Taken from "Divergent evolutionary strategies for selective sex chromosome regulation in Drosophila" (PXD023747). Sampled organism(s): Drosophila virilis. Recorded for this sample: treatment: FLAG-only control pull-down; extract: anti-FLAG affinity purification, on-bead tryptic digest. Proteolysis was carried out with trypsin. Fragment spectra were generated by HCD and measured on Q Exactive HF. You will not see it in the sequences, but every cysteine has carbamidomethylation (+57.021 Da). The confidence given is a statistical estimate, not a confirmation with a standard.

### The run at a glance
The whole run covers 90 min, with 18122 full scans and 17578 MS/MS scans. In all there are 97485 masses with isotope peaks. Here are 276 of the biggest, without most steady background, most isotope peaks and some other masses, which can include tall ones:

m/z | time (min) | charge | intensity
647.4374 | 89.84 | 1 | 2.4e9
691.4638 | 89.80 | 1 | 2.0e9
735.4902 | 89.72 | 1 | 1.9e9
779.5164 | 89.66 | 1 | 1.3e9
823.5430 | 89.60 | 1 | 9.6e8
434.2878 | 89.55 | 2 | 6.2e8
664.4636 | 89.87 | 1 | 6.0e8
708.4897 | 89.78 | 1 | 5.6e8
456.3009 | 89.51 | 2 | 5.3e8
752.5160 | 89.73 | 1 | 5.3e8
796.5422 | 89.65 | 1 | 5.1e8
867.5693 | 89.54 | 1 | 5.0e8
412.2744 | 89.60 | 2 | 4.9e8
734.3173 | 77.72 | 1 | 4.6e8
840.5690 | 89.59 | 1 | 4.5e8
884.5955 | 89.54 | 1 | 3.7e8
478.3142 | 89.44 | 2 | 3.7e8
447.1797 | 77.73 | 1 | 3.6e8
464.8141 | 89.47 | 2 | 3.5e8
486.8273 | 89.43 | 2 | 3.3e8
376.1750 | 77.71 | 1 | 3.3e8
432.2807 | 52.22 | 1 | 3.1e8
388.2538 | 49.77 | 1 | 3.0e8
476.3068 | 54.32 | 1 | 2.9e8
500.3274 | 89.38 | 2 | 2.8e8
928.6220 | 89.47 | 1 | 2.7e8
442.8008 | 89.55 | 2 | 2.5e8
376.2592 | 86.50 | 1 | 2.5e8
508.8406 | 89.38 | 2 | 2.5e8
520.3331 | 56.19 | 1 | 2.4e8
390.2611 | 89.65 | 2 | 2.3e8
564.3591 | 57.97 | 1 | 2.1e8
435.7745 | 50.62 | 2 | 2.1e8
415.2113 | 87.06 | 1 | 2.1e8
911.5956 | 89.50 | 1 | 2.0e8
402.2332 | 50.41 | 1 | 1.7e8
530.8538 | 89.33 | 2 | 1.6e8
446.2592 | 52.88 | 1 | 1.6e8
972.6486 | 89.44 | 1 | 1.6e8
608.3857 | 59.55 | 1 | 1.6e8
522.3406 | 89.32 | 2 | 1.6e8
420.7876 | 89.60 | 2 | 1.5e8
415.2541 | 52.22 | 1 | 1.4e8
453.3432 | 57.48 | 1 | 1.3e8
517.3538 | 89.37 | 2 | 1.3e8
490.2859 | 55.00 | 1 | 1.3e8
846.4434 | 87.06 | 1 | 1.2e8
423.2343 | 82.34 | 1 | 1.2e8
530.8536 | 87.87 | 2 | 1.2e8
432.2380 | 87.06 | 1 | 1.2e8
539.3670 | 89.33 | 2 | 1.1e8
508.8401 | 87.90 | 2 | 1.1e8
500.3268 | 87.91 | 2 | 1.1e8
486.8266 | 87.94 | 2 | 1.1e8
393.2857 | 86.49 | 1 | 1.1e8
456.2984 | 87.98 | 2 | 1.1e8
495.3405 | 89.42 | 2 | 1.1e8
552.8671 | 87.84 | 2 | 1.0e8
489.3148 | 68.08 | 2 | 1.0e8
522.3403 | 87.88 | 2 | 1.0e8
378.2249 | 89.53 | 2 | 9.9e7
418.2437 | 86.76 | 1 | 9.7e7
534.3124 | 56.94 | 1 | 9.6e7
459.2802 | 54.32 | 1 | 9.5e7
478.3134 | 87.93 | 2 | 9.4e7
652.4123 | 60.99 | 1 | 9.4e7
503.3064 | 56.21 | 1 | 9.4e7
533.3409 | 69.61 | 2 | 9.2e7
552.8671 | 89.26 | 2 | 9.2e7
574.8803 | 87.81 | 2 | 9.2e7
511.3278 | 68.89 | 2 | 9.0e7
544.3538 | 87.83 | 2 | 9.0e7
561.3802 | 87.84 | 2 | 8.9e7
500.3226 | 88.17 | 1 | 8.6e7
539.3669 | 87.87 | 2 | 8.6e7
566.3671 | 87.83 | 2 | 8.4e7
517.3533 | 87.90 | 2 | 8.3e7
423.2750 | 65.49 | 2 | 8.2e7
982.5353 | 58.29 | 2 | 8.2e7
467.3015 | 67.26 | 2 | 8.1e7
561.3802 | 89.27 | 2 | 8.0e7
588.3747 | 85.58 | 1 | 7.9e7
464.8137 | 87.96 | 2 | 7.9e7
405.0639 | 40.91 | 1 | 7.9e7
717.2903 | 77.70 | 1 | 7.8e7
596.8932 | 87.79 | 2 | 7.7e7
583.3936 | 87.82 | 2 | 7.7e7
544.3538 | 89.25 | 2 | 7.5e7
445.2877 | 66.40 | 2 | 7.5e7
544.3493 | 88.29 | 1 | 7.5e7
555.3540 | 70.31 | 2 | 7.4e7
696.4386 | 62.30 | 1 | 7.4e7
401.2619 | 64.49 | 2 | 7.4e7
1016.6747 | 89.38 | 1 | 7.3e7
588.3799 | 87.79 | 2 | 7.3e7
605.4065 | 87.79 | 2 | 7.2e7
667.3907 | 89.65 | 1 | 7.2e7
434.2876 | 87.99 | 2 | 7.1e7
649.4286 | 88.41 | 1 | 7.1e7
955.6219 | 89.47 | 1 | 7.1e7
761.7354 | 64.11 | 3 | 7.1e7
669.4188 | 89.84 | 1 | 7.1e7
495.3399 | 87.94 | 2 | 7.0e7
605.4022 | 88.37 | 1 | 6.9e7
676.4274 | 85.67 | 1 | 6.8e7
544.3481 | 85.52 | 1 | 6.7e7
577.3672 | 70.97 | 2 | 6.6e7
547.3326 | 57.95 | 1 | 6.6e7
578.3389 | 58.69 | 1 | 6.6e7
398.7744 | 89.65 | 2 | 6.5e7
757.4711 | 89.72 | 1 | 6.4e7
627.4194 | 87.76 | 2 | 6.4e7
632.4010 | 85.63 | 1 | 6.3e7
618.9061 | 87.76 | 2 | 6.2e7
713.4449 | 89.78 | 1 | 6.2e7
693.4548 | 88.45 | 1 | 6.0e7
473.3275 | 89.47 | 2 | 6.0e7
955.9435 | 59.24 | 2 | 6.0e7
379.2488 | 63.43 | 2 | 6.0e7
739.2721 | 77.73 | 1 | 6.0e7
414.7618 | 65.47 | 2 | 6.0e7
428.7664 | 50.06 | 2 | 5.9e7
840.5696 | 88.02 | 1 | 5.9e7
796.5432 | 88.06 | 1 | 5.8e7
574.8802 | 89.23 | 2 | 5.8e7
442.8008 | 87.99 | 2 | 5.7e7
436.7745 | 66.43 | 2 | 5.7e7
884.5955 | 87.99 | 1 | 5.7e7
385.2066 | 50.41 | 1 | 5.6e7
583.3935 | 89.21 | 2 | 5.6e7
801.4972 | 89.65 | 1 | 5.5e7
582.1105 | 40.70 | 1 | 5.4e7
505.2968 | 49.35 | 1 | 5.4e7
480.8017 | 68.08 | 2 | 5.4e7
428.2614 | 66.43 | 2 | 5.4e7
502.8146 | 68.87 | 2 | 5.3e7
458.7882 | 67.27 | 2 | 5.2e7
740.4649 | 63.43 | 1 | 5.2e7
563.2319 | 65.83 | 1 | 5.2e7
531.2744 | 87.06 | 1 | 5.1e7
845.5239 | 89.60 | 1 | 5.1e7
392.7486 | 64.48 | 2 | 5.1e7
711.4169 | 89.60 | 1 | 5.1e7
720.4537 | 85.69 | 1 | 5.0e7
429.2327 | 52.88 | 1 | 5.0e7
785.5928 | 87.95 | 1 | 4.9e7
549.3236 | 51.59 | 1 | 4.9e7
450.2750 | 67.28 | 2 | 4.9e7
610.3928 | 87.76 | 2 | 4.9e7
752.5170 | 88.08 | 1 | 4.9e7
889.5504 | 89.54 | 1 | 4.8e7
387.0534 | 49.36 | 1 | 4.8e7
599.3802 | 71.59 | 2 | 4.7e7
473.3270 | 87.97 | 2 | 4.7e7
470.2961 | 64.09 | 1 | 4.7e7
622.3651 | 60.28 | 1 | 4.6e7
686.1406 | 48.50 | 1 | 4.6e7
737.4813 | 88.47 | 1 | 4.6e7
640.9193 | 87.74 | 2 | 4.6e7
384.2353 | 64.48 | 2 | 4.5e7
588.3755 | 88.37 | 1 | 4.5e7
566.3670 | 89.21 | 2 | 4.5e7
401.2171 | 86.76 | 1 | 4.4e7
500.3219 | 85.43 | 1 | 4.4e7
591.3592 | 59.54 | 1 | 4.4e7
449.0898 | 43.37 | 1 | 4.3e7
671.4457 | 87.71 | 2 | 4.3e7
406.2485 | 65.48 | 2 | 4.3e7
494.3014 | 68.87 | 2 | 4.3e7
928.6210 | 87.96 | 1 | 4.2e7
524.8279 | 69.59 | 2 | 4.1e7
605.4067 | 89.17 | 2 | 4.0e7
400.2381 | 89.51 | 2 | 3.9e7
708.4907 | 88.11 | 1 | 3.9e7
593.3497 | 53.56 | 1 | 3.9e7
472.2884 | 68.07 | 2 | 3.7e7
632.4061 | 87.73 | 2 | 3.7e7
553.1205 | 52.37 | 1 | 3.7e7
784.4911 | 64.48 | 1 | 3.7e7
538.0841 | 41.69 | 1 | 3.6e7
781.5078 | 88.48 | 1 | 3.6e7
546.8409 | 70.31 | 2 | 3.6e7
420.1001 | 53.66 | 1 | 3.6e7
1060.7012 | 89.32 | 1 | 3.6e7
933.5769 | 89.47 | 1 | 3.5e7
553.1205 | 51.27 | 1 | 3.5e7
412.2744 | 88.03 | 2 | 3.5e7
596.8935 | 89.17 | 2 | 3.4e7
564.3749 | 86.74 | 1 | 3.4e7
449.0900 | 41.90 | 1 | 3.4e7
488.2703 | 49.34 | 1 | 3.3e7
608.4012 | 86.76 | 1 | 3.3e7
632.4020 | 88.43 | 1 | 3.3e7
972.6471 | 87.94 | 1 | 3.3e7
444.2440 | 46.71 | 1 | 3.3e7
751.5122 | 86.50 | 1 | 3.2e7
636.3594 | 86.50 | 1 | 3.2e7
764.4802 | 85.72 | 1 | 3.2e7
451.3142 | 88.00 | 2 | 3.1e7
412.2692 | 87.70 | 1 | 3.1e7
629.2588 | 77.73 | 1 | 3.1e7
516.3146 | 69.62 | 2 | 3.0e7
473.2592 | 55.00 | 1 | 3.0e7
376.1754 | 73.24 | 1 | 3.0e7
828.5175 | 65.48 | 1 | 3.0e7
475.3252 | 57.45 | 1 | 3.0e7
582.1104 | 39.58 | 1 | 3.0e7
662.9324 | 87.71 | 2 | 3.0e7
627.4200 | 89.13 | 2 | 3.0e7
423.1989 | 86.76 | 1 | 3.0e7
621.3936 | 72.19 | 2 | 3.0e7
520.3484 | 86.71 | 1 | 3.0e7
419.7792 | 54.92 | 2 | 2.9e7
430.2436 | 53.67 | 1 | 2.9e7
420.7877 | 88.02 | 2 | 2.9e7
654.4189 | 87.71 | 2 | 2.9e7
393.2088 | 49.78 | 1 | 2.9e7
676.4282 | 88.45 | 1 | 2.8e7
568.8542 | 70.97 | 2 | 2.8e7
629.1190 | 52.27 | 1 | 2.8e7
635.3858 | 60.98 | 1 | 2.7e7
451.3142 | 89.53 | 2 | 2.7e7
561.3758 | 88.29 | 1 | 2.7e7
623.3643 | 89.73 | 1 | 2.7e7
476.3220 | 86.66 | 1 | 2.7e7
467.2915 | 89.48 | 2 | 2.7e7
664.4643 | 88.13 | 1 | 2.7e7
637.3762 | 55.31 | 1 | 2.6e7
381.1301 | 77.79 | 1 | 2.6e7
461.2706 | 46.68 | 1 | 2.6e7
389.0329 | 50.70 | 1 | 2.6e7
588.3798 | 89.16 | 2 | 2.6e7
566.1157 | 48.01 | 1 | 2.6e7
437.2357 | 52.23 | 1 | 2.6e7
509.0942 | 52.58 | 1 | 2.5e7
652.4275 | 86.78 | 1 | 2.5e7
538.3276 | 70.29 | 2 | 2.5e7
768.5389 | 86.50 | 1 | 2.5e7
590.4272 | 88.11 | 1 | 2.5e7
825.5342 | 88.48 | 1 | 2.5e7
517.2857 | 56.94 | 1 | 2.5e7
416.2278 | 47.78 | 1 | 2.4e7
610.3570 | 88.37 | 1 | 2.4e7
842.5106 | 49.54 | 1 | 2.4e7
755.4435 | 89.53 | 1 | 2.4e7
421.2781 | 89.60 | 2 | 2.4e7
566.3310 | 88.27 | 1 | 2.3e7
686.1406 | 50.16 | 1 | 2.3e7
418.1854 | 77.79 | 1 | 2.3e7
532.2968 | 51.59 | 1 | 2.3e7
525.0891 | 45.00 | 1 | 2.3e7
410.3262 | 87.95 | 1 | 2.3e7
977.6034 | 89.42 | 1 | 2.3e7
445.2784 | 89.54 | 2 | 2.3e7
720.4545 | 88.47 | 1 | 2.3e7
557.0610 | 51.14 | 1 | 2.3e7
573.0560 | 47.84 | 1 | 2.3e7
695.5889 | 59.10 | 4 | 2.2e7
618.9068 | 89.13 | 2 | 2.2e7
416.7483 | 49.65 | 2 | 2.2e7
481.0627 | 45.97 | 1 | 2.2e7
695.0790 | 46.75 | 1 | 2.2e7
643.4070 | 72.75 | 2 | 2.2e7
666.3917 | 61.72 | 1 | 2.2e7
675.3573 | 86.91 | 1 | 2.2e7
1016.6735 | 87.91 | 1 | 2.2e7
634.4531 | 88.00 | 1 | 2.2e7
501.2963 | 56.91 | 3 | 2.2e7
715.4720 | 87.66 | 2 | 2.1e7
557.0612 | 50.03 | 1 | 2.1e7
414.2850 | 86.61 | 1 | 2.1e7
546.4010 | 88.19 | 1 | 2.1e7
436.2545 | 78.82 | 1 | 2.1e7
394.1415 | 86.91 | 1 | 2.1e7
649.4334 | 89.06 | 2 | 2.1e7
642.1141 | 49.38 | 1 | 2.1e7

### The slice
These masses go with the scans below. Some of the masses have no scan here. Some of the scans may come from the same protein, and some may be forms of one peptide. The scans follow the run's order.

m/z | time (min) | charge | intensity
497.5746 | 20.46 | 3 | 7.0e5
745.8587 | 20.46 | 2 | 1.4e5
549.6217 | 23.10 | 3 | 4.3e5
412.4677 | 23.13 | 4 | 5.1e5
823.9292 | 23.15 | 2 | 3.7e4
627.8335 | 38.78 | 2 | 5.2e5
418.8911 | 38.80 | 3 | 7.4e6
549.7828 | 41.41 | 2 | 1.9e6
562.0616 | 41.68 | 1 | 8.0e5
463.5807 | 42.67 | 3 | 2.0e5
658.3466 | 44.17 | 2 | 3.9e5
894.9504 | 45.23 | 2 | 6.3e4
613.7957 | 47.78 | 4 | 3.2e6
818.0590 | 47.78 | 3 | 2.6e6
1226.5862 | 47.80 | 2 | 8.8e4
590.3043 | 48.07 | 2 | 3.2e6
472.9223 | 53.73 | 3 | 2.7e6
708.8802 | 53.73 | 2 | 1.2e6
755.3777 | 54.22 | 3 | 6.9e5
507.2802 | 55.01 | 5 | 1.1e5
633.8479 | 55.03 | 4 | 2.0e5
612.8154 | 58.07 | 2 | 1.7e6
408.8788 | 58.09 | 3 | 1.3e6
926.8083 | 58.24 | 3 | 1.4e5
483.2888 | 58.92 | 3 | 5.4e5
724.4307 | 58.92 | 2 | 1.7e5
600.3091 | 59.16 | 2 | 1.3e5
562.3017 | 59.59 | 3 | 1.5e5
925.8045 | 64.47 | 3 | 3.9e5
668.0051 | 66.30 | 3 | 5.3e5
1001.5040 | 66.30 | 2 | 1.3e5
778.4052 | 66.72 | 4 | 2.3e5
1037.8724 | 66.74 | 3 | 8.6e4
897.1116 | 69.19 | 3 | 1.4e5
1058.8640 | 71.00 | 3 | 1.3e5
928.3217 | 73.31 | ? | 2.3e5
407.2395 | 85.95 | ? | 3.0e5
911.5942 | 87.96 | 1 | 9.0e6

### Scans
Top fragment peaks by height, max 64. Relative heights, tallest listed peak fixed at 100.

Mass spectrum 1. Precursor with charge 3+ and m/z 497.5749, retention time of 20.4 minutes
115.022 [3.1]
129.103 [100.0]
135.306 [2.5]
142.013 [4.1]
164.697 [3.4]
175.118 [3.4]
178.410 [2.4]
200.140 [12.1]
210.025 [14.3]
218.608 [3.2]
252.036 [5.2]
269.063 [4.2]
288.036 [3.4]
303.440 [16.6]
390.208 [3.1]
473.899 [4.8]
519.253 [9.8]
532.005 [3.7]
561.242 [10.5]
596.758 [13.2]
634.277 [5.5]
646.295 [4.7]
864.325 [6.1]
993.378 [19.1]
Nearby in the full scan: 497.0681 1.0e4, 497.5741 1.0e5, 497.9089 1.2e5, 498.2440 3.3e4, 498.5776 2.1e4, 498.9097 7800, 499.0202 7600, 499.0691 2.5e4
Leading candidate: AKVAKEDDDEQSR
Match confidence: 99%
Runners-up: -
Fragment ions: 175.118: y1, 200.140: b2, 390.208: y3, 473.899: y12+++, 519.253: y4, 561.242: y9++, 596.758: y10++, 634.277: y5, 646.295: y11++, 864.325: y7, 993.378: y8

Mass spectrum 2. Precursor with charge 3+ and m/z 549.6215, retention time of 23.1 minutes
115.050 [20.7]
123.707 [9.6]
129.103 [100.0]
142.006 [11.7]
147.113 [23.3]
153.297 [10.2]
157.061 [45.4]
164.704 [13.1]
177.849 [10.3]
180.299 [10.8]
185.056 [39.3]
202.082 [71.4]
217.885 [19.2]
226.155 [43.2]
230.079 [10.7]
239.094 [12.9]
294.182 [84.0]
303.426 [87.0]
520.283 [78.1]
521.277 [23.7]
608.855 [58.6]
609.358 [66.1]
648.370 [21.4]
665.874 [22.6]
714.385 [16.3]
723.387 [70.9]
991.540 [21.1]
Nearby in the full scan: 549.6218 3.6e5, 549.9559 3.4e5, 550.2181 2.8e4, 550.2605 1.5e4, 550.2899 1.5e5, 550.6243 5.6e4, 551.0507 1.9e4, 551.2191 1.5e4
Leading candidate: SNDNPKSQKKPEFK
Match confidence: 99%
Runners-up: -
Fragment ions: 129.103: y1-H2O, 147.113: y1, 185.056: b2-NH3, 202.082: b2, 226.155: int PK, 294.182: y2, 520.283: y4, 608.855: y10++, 609.358: y10++ isotope, 648.370: y5, 665.874: y11++, 714.385: y12-H2O++, 723.387: y12++, 991.540: y8

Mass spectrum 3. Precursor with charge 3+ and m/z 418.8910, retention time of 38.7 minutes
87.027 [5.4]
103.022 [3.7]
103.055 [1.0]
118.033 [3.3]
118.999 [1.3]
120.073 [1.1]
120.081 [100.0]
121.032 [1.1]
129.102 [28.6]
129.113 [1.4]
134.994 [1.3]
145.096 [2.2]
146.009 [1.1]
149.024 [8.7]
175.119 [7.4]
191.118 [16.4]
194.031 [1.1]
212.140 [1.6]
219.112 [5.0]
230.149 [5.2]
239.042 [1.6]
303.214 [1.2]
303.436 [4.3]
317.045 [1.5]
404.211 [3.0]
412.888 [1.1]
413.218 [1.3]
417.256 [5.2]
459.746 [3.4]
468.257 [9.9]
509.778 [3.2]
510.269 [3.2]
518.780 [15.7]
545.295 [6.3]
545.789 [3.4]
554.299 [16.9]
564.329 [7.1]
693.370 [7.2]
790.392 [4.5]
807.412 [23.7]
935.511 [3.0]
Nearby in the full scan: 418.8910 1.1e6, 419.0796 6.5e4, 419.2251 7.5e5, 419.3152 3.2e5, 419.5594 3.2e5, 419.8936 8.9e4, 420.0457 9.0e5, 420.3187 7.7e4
Leading candidate: FATKNEFNKR
Match confidence: 99%
Runners-up: -
Fragment ions: 120.081: immonium F, 129.113: immonium R, 175.119: y1, 191.118: a2, 212.140: int TK-H2O, 219.112: b2, 230.149: int TK, 303.214: y2, 404.211: y6++, 412.888: parent-H2O+++, 413.218: parent-NH3+++, 417.256: y3, 459.746: y7-NH3++, 468.257: y7++, 509.778: y8-H2O++, 510.269: y8-NH3++, 518.780: y8++, 545.295: y9-H2O++, 545.789: y9-NH3++, 554.299: y9++, 564.329: y4, 693.370: y5, 790.392: y6-NH3, 807.412: y6, 935.511: y7

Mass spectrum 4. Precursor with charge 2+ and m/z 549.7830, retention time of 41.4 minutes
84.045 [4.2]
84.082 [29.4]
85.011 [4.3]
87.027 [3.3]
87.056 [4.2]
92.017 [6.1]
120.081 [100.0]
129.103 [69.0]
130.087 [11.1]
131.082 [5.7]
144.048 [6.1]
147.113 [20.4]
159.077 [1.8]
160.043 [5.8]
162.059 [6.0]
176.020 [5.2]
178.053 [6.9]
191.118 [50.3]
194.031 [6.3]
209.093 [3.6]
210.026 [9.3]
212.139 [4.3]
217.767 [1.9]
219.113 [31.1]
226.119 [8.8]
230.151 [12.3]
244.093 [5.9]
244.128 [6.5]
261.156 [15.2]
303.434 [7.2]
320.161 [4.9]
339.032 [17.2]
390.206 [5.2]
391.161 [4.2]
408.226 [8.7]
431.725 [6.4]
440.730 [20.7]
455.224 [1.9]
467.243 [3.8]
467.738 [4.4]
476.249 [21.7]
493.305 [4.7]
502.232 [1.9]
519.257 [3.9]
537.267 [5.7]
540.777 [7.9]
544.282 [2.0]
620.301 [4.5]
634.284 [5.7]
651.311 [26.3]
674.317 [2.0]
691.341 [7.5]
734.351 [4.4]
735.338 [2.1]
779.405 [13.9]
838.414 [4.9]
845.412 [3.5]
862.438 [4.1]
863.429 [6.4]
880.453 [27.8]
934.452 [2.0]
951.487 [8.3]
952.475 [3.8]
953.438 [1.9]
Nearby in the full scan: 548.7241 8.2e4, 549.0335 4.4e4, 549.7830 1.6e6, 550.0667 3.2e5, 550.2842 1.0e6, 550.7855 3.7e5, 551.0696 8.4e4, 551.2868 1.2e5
Compared with scan 3, this peptide measures about 156.10 Da lighter. The peaks in common include scan 3's b2. Moved by the same mass: that scan's y2 to 147.113 (y1 here), y3 to 261.156 (y2 here), y4 to 408.226 (y3 here), y5 to 537.267 (y4 here), y6 to 651.311 (y5 here).
Leading candidate: FATKNEFNK
Match confidence: 99%
Runners-up: -
Fragment ions: 84.045: immonium E-H2O, 84.082: immonium K-NH3, 87.056: immonium N, 120.081: immonium F, 129.103: y1-H2O, 130.087: y1-NH3, 147.113: y1, 191.118: a2, 212.139: int TK-H2O, 219.113: b2, 230.151: int TK, 244.093: int NE, 244.128: y2-NH3, 261.156: y2, 320.161: b3, 390.206: y6++, 391.161: int NEF, 408.226: y3, 431.725: y7-H2O++, 440.730: y7++, 467.243: y8-H2O++, 467.738: y8-NH3++, 476.249: y8++, 519.257: y4-H2O, 537.267: y4, 540.777: parent-H2O++, 634.284: y5-NH3, 651.311: y5, 674.317: b6-NH3, 691.341: b6, 779.405: y6, 838.414: b7, 862.438: y7-H2O, 863.429: y7-NH3, 880.453: y7, 934.452: b8-H2O, 951.487: y8

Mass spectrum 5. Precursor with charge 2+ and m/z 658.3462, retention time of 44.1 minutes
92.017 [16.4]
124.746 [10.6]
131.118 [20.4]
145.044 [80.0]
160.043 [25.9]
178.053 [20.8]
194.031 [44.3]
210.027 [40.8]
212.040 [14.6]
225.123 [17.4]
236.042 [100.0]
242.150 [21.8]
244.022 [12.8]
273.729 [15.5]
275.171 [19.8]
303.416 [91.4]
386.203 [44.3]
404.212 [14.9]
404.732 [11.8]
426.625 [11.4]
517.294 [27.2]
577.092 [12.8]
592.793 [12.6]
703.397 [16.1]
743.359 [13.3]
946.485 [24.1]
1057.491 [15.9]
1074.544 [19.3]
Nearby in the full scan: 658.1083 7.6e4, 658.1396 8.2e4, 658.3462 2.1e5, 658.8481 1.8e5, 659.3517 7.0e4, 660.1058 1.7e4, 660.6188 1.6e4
Leading candidate: IQQDQSVIEQK
Match confidence: 99%
Runners-up: -
Fragment ions: 225.123: b2-NH3, 242.150: b2, 275.171: y2, 386.203: y3-H2O, 404.212: y3, 517.294: y4, 592.793: y10-H2O++, 703.397: y6, 946.485: y8, 1074.544: y9

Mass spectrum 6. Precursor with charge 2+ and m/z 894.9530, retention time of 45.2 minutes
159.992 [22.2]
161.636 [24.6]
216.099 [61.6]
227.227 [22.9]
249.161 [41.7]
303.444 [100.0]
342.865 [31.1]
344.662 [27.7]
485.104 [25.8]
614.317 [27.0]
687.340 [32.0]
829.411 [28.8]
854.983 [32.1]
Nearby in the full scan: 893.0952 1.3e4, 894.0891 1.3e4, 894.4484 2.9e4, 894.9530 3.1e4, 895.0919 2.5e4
Leading candidate: TNITDQSAKAAAETNPR selected as M+1
Match confidence: 60%
Runners-up: -
Fragment ions: 216.099: b2, 687.340: y6, 829.411: y8

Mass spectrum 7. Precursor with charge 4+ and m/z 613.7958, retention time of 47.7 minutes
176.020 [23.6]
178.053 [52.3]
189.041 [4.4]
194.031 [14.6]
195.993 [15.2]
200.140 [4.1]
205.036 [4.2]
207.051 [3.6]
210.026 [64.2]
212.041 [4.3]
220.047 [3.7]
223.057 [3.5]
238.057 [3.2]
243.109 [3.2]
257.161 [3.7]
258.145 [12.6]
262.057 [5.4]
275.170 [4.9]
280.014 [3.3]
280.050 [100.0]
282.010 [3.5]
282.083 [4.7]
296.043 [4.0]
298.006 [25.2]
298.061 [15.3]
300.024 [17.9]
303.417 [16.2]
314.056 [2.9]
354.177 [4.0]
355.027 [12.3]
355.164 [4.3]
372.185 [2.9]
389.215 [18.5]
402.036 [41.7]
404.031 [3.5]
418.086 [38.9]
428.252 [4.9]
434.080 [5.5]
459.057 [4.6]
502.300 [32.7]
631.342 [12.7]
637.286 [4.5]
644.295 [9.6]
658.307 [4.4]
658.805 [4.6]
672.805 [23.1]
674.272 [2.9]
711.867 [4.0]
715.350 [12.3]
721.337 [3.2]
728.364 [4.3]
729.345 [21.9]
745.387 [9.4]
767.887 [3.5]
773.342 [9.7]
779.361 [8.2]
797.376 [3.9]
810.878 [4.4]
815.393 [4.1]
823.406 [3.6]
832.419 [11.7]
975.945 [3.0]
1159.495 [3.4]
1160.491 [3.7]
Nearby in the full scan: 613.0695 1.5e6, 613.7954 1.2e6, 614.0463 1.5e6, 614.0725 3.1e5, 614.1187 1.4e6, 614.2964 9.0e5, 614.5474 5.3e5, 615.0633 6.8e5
Leading candidate: VAKEDDDEQSRALYSNELNQK
Match confidence: 99%
Runners-up: -
Fragment ions: 257.161: y2-H2O, 258.145: y2-NH3, 275.170: y2, 372.185: y3-NH3, 389.215: y3, 428.252: b4, 502.300: y4, 631.342: y5, 637.286: b11++, 658.307: b6, 672.805: b12++, 711.867: y12++, 728.364: y6-NH3, 729.345: b13++, 745.387: y6, 773.342: b7, 810.878: b14++, 815.393: y7-NH3, 832.419: y7, 975.945: b17++

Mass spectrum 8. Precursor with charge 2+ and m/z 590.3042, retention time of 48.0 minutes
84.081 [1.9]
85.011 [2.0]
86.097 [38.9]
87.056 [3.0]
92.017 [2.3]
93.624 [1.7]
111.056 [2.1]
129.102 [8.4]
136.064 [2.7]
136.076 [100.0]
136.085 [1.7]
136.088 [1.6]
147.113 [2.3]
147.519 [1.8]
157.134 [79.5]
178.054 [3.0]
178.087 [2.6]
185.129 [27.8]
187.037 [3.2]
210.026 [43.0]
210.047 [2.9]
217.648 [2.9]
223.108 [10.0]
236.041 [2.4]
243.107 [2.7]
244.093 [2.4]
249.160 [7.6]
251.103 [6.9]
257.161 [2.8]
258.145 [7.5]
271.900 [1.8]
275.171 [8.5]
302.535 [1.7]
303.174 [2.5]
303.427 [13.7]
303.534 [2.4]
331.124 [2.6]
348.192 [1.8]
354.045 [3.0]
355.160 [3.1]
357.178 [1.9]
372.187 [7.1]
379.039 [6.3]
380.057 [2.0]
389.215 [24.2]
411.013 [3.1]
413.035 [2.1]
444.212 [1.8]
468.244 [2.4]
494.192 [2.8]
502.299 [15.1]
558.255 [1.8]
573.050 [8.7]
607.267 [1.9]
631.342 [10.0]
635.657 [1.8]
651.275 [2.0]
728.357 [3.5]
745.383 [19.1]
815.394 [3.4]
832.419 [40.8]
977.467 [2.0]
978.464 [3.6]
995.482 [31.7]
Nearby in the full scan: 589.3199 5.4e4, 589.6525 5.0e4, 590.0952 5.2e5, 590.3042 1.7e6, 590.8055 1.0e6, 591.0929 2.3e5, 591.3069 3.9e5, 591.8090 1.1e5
Compared with scan 7, this peptide measures about 1272.56 Da lighter. The peaks in common include scan 7's y2, y3, y4, y5, y6 and y7.
Leading candidate: ALYSNELNQK
Match confidence: 99%
Runners-up: -
Fragment ions: 84.081: immonium K-NH3, 86.097: immonium L/I, 87.056: immonium N, 129.102: y1-H2O, 136.076: immonium Y, 147.113: y1, 157.134: a2, 185.129: b2, 223.108: int YS-CO, 243.107: int NQ, 244.093: int NE, 251.103: int YS, 257.161: y2-H2O, 258.145: y2-NH3, 275.171: y2, 331.124: int SNE, 348.192: b3, 357.178: int NEL, 372.187: y3-NH3, 389.215: y3, 444.212: int SNEL, 494.192: int YSNE, 502.299: y4, 631.342: y5, 728.357: y6-NH3, 745.383: y6, 815.394: y7-NH3, 832.419: y7, 977.467: y8-H2O, 978.464: y8-NH3, 995.482: y8

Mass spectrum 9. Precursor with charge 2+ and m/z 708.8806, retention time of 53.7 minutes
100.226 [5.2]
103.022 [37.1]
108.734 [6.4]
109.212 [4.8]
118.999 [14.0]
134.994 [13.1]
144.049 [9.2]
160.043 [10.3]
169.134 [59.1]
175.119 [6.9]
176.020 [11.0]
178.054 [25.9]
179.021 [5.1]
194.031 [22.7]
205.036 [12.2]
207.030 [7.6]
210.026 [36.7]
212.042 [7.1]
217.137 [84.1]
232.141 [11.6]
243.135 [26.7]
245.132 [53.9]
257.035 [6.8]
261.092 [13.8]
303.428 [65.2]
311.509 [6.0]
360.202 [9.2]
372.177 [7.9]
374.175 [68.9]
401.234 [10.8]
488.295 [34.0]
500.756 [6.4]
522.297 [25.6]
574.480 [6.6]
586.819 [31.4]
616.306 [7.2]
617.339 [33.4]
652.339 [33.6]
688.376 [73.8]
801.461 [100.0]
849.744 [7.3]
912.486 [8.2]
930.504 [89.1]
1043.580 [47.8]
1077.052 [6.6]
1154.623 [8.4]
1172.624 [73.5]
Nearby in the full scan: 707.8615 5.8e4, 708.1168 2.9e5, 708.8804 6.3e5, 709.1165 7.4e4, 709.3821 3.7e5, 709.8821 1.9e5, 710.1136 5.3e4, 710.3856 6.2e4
Leading candidate: LMELELAEKQGR
Match confidence: 99%
Runners-up: -
Fragment ions: 175.119: y1, 217.137: a2, 232.141: y2, 243.135: int EL, 245.132: b2, 261.092: int ME, 360.202: y3, 372.177: int ELE, 374.175: b3, 401.234: y7++, 488.295: y4, 522.297: y9++, 586.819: y10++, 616.306: b5, 617.339: y5, 652.339: y11++, 688.376: y6, 801.461: y7, 912.486: y8-H2O, 930.504: y8, 1043.580: y9, 1154.623: y10-H2O, 1172.624: y10

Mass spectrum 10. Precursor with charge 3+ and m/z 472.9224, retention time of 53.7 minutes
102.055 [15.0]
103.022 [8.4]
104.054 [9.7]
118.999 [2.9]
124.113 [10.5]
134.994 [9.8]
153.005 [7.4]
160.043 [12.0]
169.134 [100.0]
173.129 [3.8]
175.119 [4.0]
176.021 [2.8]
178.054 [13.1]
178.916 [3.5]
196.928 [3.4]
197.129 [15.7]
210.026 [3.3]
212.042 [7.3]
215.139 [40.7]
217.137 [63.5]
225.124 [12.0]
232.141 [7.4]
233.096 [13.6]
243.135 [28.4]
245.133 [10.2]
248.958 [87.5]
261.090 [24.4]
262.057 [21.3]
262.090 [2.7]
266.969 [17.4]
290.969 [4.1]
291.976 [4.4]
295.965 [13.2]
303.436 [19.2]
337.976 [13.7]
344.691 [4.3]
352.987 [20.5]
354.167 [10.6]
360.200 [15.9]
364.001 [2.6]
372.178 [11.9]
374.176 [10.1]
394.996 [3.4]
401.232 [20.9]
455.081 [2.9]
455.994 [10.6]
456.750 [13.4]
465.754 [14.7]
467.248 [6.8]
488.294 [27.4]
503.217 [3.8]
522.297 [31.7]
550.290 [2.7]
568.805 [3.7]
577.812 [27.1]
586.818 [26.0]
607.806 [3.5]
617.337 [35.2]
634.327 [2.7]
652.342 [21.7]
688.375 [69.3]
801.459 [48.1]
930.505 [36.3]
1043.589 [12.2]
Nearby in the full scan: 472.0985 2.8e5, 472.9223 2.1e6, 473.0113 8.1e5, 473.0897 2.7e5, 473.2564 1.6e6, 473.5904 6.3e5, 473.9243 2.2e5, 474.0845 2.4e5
The same neutral mass as scan 9, in a different charge state and at about the same time. Shared peaks include scan 9's y6, y7, y7++, y8, y9, y9++, y10++ and y11++.
Leading candidate: LMELELAEKQGR
Match confidence: 99%
Runners-up: -
Fragment ions: 102.055: immonium E, 104.054: immonium M, 175.119: y1, 215.139: int EL-CO, 217.137: a2, 225.124: int EL-H2O, 232.141: y2, 233.096: int ME-CO, 243.135: int EL, 245.133: b2, 261.090: int ME, 344.691: y6++, 354.167: int ELE-H2O, 360.200: y3, 372.178: int ELE, 374.176: b3, 401.232: y7++, 456.750: y8-H2O++, 465.754: y8++, 467.248: parent-NH3+++, 488.294: y4, 503.217: int MELE, 522.297: y9++, 577.812: y10-H2O++, 586.818: y10++, 617.337: y5, 652.342: y11++, 688.375: y6, 801.459: y7, 930.505: y8, 1043.589: y9

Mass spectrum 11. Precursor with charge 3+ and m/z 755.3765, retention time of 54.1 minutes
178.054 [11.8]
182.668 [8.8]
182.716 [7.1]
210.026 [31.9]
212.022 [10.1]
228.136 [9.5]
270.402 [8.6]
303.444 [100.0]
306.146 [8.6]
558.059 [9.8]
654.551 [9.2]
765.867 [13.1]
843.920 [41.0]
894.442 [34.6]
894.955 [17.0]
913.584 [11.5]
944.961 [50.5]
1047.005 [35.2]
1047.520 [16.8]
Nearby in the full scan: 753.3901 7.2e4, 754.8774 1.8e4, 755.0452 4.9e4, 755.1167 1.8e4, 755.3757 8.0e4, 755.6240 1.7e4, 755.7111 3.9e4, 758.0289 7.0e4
Leading candidate: GIGFTTGVTPARPSSNTPMSER selected as M+1
Match confidence: 90%
Runners-up: -
Fragment ions: 228.136: b3, 306.146: int GFT, 765.867: y14++, 843.920: y16++, 894.442: y17++, 944.961: y18++, 1047.005: y20++

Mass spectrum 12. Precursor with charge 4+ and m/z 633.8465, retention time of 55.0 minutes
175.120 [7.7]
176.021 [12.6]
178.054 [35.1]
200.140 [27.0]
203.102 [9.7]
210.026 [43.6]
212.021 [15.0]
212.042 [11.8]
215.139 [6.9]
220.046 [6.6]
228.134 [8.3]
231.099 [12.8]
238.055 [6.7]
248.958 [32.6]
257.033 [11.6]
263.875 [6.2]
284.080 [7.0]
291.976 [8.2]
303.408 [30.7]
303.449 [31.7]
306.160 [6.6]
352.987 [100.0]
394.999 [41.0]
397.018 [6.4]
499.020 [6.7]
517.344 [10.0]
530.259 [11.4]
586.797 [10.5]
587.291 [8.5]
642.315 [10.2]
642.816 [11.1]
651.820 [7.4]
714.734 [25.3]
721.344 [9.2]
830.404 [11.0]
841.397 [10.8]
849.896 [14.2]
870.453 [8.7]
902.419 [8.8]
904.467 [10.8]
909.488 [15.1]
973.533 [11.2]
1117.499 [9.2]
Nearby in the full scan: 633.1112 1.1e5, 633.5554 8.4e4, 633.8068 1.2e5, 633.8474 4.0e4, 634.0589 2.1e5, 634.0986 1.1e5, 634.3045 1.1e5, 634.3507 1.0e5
Leading candidate: NLYPVKPRPPQGYNDYLLTKR
Match confidence: 90%
Runners-up: -
Fragment ions: 175.120: y1, 200.140: a2, 228.134: b2, 517.344: y4, 714.734: y18+++, 870.453: b15++, 909.488: y15++, 973.533: y16++

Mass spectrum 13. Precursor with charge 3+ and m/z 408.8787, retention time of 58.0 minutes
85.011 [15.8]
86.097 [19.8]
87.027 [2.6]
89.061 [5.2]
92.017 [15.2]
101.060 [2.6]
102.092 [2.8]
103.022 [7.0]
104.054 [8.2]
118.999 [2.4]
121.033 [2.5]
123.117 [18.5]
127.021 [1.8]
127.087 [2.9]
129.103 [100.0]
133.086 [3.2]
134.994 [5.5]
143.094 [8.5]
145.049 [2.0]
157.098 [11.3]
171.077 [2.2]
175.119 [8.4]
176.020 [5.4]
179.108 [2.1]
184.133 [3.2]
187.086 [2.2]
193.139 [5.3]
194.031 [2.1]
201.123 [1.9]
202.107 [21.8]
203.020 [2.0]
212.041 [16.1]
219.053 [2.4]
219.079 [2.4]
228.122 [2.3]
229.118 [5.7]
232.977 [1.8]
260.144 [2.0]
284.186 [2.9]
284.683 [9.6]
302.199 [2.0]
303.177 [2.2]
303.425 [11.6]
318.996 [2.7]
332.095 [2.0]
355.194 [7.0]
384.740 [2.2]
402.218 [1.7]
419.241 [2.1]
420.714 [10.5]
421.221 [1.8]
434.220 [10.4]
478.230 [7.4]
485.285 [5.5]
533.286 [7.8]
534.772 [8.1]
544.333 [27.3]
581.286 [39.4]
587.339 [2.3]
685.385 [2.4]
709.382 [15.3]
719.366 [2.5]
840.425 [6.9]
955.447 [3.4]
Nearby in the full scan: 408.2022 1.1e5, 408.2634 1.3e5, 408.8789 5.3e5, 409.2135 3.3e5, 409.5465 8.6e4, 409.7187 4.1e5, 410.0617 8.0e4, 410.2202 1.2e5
Leading candidate: GVLDMKFMQR
Match confidence: 99%
Runners-up: -
Fragment ions: 86.097: immonium L/I, 104.054: immonium M, 129.103: a2, 157.098: b2, 175.119: y1, 201.123: int LD-CO, 229.118: int LD, 260.144: int MK, 303.177: y2, 355.194: y5++, 420.714: y6++, 434.220: y3, 478.230: y7++, 534.772: y8++, 581.286: y4, 709.382: y5, 840.425: y6, 955.447: y7

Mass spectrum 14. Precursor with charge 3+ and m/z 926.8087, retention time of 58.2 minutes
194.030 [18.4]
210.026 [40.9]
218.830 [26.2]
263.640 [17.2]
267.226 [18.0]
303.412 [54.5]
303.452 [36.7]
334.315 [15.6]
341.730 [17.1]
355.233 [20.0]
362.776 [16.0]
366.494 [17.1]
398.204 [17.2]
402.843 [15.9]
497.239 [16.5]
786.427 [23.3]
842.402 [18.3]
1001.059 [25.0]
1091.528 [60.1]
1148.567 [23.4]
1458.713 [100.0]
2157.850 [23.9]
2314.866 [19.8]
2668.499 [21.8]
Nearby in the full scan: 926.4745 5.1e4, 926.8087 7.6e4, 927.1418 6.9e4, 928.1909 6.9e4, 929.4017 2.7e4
Leading candidate: LLQQLGSQNISHPGTESSNPMNAVVR selected as M+1
Match confidence: 60%
Runners-up: -
Fragment ions: 355.233: b3, 786.427: y7, 1091.528: y21++, 1458.713: y14

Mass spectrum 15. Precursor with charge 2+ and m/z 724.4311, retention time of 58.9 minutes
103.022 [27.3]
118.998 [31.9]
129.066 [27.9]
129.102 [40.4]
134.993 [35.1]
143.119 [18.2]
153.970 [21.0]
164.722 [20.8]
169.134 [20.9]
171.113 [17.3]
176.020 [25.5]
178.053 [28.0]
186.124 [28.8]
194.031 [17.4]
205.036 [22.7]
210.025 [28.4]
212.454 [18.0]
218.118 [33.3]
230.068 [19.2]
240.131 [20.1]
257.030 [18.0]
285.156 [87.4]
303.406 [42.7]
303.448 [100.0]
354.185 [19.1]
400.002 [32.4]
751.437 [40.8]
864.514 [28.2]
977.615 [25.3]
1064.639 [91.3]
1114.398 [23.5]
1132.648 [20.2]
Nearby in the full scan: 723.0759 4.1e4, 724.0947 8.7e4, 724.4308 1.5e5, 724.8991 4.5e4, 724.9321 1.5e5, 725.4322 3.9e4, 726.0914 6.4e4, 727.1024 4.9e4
Leading candidate: VANVSLLALYKEK
Match confidence: 99%
Runners-up: -
Fragment ions: 129.102: y1-H2O, 143.119: a2, 171.113: b2, 285.156: b3, 751.437: y6, 864.514: y7, 977.615: y8, 1064.639: y9

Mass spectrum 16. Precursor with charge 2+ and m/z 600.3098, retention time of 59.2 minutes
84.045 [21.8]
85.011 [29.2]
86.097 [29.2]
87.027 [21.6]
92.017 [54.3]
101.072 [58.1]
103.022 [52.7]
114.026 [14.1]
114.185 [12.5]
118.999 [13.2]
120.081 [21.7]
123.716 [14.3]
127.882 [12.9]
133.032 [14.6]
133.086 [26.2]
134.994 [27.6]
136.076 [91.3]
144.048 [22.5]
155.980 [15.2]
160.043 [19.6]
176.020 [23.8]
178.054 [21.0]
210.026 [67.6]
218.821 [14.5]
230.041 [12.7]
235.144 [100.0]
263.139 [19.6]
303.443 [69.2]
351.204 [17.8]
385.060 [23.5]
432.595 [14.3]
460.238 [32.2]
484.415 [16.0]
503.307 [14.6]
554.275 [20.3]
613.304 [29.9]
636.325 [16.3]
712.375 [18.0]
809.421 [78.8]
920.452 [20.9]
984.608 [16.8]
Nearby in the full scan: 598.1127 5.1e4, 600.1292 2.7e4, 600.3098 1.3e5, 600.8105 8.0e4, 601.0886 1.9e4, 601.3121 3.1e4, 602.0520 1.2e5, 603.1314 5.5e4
Leading candidate: YVQPVFDGFK
Match confidence: 99%
Runners-up: -
Fragment ions: 84.045: immonium Q-NH3, 101.072: immonium Q, 120.081: immonium F, 136.076: immonium Y, 235.144: a2, 263.139: b2, 351.204: y3, 460.238: y8-H2O++, 613.304: y5, 712.375: y6, 809.421: y7, 920.452: y8-NH3

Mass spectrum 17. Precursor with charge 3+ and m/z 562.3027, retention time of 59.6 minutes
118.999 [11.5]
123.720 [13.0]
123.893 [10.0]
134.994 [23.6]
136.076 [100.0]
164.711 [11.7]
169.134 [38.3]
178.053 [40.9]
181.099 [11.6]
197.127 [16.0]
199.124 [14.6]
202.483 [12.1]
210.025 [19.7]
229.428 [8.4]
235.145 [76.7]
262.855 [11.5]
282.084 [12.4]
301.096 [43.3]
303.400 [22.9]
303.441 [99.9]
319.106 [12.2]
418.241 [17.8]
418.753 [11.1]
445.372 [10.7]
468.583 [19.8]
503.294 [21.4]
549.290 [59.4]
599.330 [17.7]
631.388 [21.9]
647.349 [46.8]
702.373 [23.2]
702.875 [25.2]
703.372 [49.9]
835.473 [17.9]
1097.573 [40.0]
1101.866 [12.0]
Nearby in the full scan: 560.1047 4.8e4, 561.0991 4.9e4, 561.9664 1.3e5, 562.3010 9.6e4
Leading candidate: YVQPVFDGFKTLNR selected as M+1
Match confidence: 90%
Runners-up: -
Fragment ions: 136.076: immonium Y, 169.134: int PV-CO, 197.127: int PV, 235.145: a2, 418.241: y7++, 503.294: y4, 549.290: y9++, 631.388: y5, 647.349: y11++, 702.373: y12-H2O++, 702.875: y12-NH3++, 703.372: y12-NH3++ isotope, 835.473: y7, 1097.573: y9

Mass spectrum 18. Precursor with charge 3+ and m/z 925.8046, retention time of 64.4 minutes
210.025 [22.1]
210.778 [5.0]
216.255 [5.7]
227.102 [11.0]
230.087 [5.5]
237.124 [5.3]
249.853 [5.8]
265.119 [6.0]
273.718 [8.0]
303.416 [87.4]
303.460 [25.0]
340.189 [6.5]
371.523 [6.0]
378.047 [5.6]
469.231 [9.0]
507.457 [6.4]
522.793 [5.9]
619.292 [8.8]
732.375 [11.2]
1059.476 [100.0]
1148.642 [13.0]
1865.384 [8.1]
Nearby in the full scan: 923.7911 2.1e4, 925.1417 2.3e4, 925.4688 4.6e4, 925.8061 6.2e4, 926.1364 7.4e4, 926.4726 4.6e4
Leading candidate: TYLLNKNVTTPEIEVPDDIPESMR selected as M+1
Match confidence: 60%
Runners-up: -
Fragment ions: 237.124: a2, 265.119: b2, 340.189: int PEI, 469.231: int PEIE, 619.292: y5, 732.375: y6, 1059.476: y9, 1148.642: b10

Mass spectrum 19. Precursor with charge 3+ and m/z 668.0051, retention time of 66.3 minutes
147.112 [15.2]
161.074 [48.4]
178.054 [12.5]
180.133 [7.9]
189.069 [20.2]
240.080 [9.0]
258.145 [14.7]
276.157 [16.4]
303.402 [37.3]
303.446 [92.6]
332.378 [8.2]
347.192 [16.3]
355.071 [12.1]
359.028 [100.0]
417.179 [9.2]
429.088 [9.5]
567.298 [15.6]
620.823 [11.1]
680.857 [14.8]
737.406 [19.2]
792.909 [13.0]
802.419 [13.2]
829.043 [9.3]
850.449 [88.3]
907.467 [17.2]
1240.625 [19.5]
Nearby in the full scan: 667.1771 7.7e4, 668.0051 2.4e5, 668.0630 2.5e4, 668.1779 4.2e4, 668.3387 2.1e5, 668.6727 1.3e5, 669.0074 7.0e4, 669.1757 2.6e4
Leading candidate: GMNPELERLMELELAEK
Match confidence: 90%
Runners-up: -
Fragment ions: 147.112: y1, 161.074: a2, 189.069: b2, 258.145: y2-H2O, 276.157: y2, 347.192: y3, 567.298: y14+++, 680.857: y11++, 737.406: y12++, 792.909: y13-H2O++, 850.449: y14++, 907.467: y15++

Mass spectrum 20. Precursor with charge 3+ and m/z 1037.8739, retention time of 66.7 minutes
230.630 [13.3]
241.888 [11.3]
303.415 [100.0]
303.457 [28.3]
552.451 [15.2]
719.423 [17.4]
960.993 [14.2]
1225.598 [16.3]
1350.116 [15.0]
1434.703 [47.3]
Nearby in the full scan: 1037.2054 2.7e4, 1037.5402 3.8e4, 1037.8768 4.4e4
Leading candidate: KITAFVPRDGSLNYIEENDEVLVAGFGR selected as M+2
Match confidence: 60%
Runners-up: -
Fragment ions: 719.423: y7, 1225.598: y22++, 1434.703: y13

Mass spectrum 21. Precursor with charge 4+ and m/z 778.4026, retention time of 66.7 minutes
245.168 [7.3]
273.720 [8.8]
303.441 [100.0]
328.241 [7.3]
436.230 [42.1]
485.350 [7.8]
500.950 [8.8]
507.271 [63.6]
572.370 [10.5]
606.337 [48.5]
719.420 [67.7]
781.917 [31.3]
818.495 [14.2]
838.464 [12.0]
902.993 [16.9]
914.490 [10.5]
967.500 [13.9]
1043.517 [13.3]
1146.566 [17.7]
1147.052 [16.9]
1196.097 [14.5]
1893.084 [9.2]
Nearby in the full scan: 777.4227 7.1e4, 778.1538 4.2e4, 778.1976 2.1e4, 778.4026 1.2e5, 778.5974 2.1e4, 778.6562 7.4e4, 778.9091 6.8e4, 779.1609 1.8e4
Leading candidate: KITAFVPRDGSLNYIEENDEVLVAGFGR selected as M+1
Match confidence: 80%
Runners-up: KITAFVPRDGSLNYIEEN(+0.98)DEVLVAGFGR (prob. 10%)
The extra dalton could be deamidation or an isotope peak.
Fragment ions, assuming the first: 436.230: y4, 507.271: y5, 606.337: y6, 719.420: y7, 781.917: b14++, 818.495: y8, 838.464: b15++, 902.993: b16++, 967.500: b17++, 1146.566: b20++, 1196.097: b21++

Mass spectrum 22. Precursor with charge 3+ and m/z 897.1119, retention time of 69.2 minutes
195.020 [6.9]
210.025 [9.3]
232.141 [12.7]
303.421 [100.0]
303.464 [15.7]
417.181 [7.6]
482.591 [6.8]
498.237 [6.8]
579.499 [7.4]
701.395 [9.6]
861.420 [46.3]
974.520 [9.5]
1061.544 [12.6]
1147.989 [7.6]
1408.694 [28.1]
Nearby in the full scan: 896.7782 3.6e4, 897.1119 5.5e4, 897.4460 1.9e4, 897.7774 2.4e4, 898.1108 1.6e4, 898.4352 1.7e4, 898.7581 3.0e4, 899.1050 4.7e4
Leading candidate: M(+15.99)LNSNSNFIIEPSYSICAGLIDGR selected as M+2
Match confidence: 75%
Runners-up: -
Fragment ions: 232.141: y2, 701.395: y7, 861.420: y8, 974.520: y9, 1061.544: y10, 1408.694: y13

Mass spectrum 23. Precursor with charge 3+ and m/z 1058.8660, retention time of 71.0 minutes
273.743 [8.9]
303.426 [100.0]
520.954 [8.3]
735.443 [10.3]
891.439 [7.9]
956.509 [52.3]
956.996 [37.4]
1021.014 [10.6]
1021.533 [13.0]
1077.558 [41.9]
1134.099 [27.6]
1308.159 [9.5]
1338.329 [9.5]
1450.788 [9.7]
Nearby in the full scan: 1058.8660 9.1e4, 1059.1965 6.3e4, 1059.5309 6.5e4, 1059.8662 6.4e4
Leading candidate: MLNSNSNFIIEPSYSICAGLIDGRLSFR
Match confidence: 60%
Runners-up: -
Fragment ions: 1021.014: y18++, 1077.558: y19++, 1134.099: y20++, 1308.159: y23++

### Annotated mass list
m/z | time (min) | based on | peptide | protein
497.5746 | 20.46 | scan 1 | AKVAKEDDDEQSR | M-phase phosphoprotein 6 (B4MDN7)
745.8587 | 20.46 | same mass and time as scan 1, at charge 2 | AKVAKEDDDEQSR | M-phase phosphoprotein 6 (B4MDN7)
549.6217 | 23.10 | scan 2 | SNDNPKSQKKPEFK | M-phase phosphoprotein 6 (B4MDN7)
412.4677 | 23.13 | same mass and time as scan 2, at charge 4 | SNDNPKSQKKPEFK | M-phase phosphoprotein 6 (B4MDN7)
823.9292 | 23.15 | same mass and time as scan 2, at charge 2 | SNDNPKSQKKPEFK | M-phase phosphoprotein 6 (B4MDN7)
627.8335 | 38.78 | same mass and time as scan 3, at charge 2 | FATKNEFNKR | M-phase phosphoprotein 6 (B4MDN7)
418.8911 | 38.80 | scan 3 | FATKNEFNKR | M-phase phosphoprotein 6 (B4MDN7)
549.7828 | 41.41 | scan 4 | FATKNEFNK | M-phase phosphoprotein 6 (B4MDN7)
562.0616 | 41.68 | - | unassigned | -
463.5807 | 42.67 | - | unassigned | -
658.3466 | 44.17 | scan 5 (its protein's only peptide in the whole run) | IQQDQSVIEQK | Ribosomal protein L30 ferredoxin-like fold domain-containing protein (B4LUH6) (rests on one peptide)
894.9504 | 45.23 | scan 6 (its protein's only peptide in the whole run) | TNITDQSAKAAAETNPR selected as M+1 (uncertain) | Ribosomal protein L30 ferredoxin-like fold domain-containing protein (B4LUH6), if the peptide is right (rests on one peptide)
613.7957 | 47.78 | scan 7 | VAKEDDDEQSRALYSNELNQK | M-phase phosphoprotein 6 (B4MDN7)
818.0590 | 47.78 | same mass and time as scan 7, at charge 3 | VAKEDDDEQSRALYSNELNQK | M-phase phosphoprotein 6 (B4MDN7)
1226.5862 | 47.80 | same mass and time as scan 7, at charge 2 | VAKEDDDEQSRALYSNELNQK | M-phase phosphoprotein 6 (B4MDN7)
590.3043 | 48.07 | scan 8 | ALYSNELNQK | M-phase phosphoprotein 6 (B4MDN7)
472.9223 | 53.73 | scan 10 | LMELELAEKQGR | M-phase phosphoprotein 6 (B4MDN7)
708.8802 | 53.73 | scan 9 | LMELELAEKQGR | M-phase phosphoprotein 6 (B4MDN7)
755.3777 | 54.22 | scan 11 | GIGFTTGVTPARPSSNTPMSER selected as M+1 | Ankyrin repeat domain-containing protein 11 (B4LGG5)
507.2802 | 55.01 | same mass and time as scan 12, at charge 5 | NLYPVKPRPPQGYNDYLLTKR | Ankyrin repeat domain-containing protein 11 (B4LGG5)
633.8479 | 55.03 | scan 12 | NLYPVKPRPPQGYNDYLLTKR | Ankyrin repeat domain-containing protein 11 (B4LGG5)
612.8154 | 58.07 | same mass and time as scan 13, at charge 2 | GVLDMKFMQR | M-phase phosphoprotein 6 (B4MDN7)
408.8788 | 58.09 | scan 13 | GVLDMKFMQR | M-phase phosphoprotein 6 (B4MDN7)
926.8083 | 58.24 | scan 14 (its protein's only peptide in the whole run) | LLQQLGSQNISHPGTESSNPMNAVVR selected as M+1 (uncertain) | Protein cup (B4MEY3), if the peptide is right (rests on one peptide)
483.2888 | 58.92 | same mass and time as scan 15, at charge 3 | VANVSLLALYKEK | Small ribosomal subunit protein uS12 (B4LLE1)
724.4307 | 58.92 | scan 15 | VANVSLLALYKEK | Small ribosomal subunit protein uS12 (B4LLE1)
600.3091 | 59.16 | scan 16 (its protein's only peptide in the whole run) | YVQPVFDGFK | U5 small nuclear ribonucleoprotein 200 kDa helicase (B4LDY9) (rests on one peptide)
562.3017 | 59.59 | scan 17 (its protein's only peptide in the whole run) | YVQPVFDGFKTLNR selected as M+1 | U5 small nuclear ribonucleoprotein 200 kDa helicase (B4LDY9) (rests on one peptide)
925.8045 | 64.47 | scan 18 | TYLLNKNVTTPEIEVPDDIPESMR selected as M+1 (uncertain) | Ankyrin repeat domain-containing protein 11 (B4LGG5), if the peptide is right
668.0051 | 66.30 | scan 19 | GMNPELERLMELELAEK | M-phase phosphoprotein 6 (B4MDN7)
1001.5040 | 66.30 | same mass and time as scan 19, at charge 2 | GMNPELERLMELELAEK | M-phase phosphoprotein 6 (B4MDN7)
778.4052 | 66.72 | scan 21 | KITAFVPRDGSLNYIEENDEVLVAGFGR selected as M+1 (uncertain) | Small ribosomal subunit protein uS12 (B4LLE1)
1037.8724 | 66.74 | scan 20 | KITAFVPRDGSLNYIEENDEVLVAGFGR selected as M+2 (uncertain) | Small ribosomal subunit protein uS12 (B4LLE1), if the peptide is right
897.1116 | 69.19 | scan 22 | M(+15.99)LNSNSNFIIEPSYSICAGLIDGR selected as M+2 (uncertain) | M-phase phosphoprotein 6 (B4MDN7), if the peptide is right
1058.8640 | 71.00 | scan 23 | MLNSNSNFIIEPSYSICAGLIDGRLSFR (uncertain) | M-phase phosphoprotein 6 (B4MDN7), if the peptide is right
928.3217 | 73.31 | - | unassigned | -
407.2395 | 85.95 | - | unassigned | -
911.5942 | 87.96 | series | likely an ethoxylated polymer, in a series 44.026 Da apart in neutral mass | -

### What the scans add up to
- Scans 1, 2, 3, 4, 7, 8, 9, 10, 13 and 19: 9 peptides of M-phase phosphoprotein 6 (Dvir\GJ16137, B4MDN7). These scans cover residues 12-21, 24-46, 75-94, 128-137 and 139-152 of its 164 residues. Scans 22 and 23 may belong here too.
- Scans 11 and 12: 2 peptides of Ankyrin repeat domain-containing protein 11 (Dvir\GJ11499, B4LGG5). These scans cover residues 8-29 and 438-458 of its 641 residues. Scan 18 may belong here too.
- Scans 15 and 21: 2 peptides of Small ribosomal subunit protein uS12 (Dvir\GJ22302, B4LLE1). These scans cover residues 80-107 and 125-137 of its 143 residues. Scan 20 may belong here too.
- Scans 16 and 17: 2 peptides of U5 small nuclear ribonucleoprotein 200 kDa helicase (Dvir\GJ11781, B4LDY9). These scans cover residues 470-483 of its 2142 residues.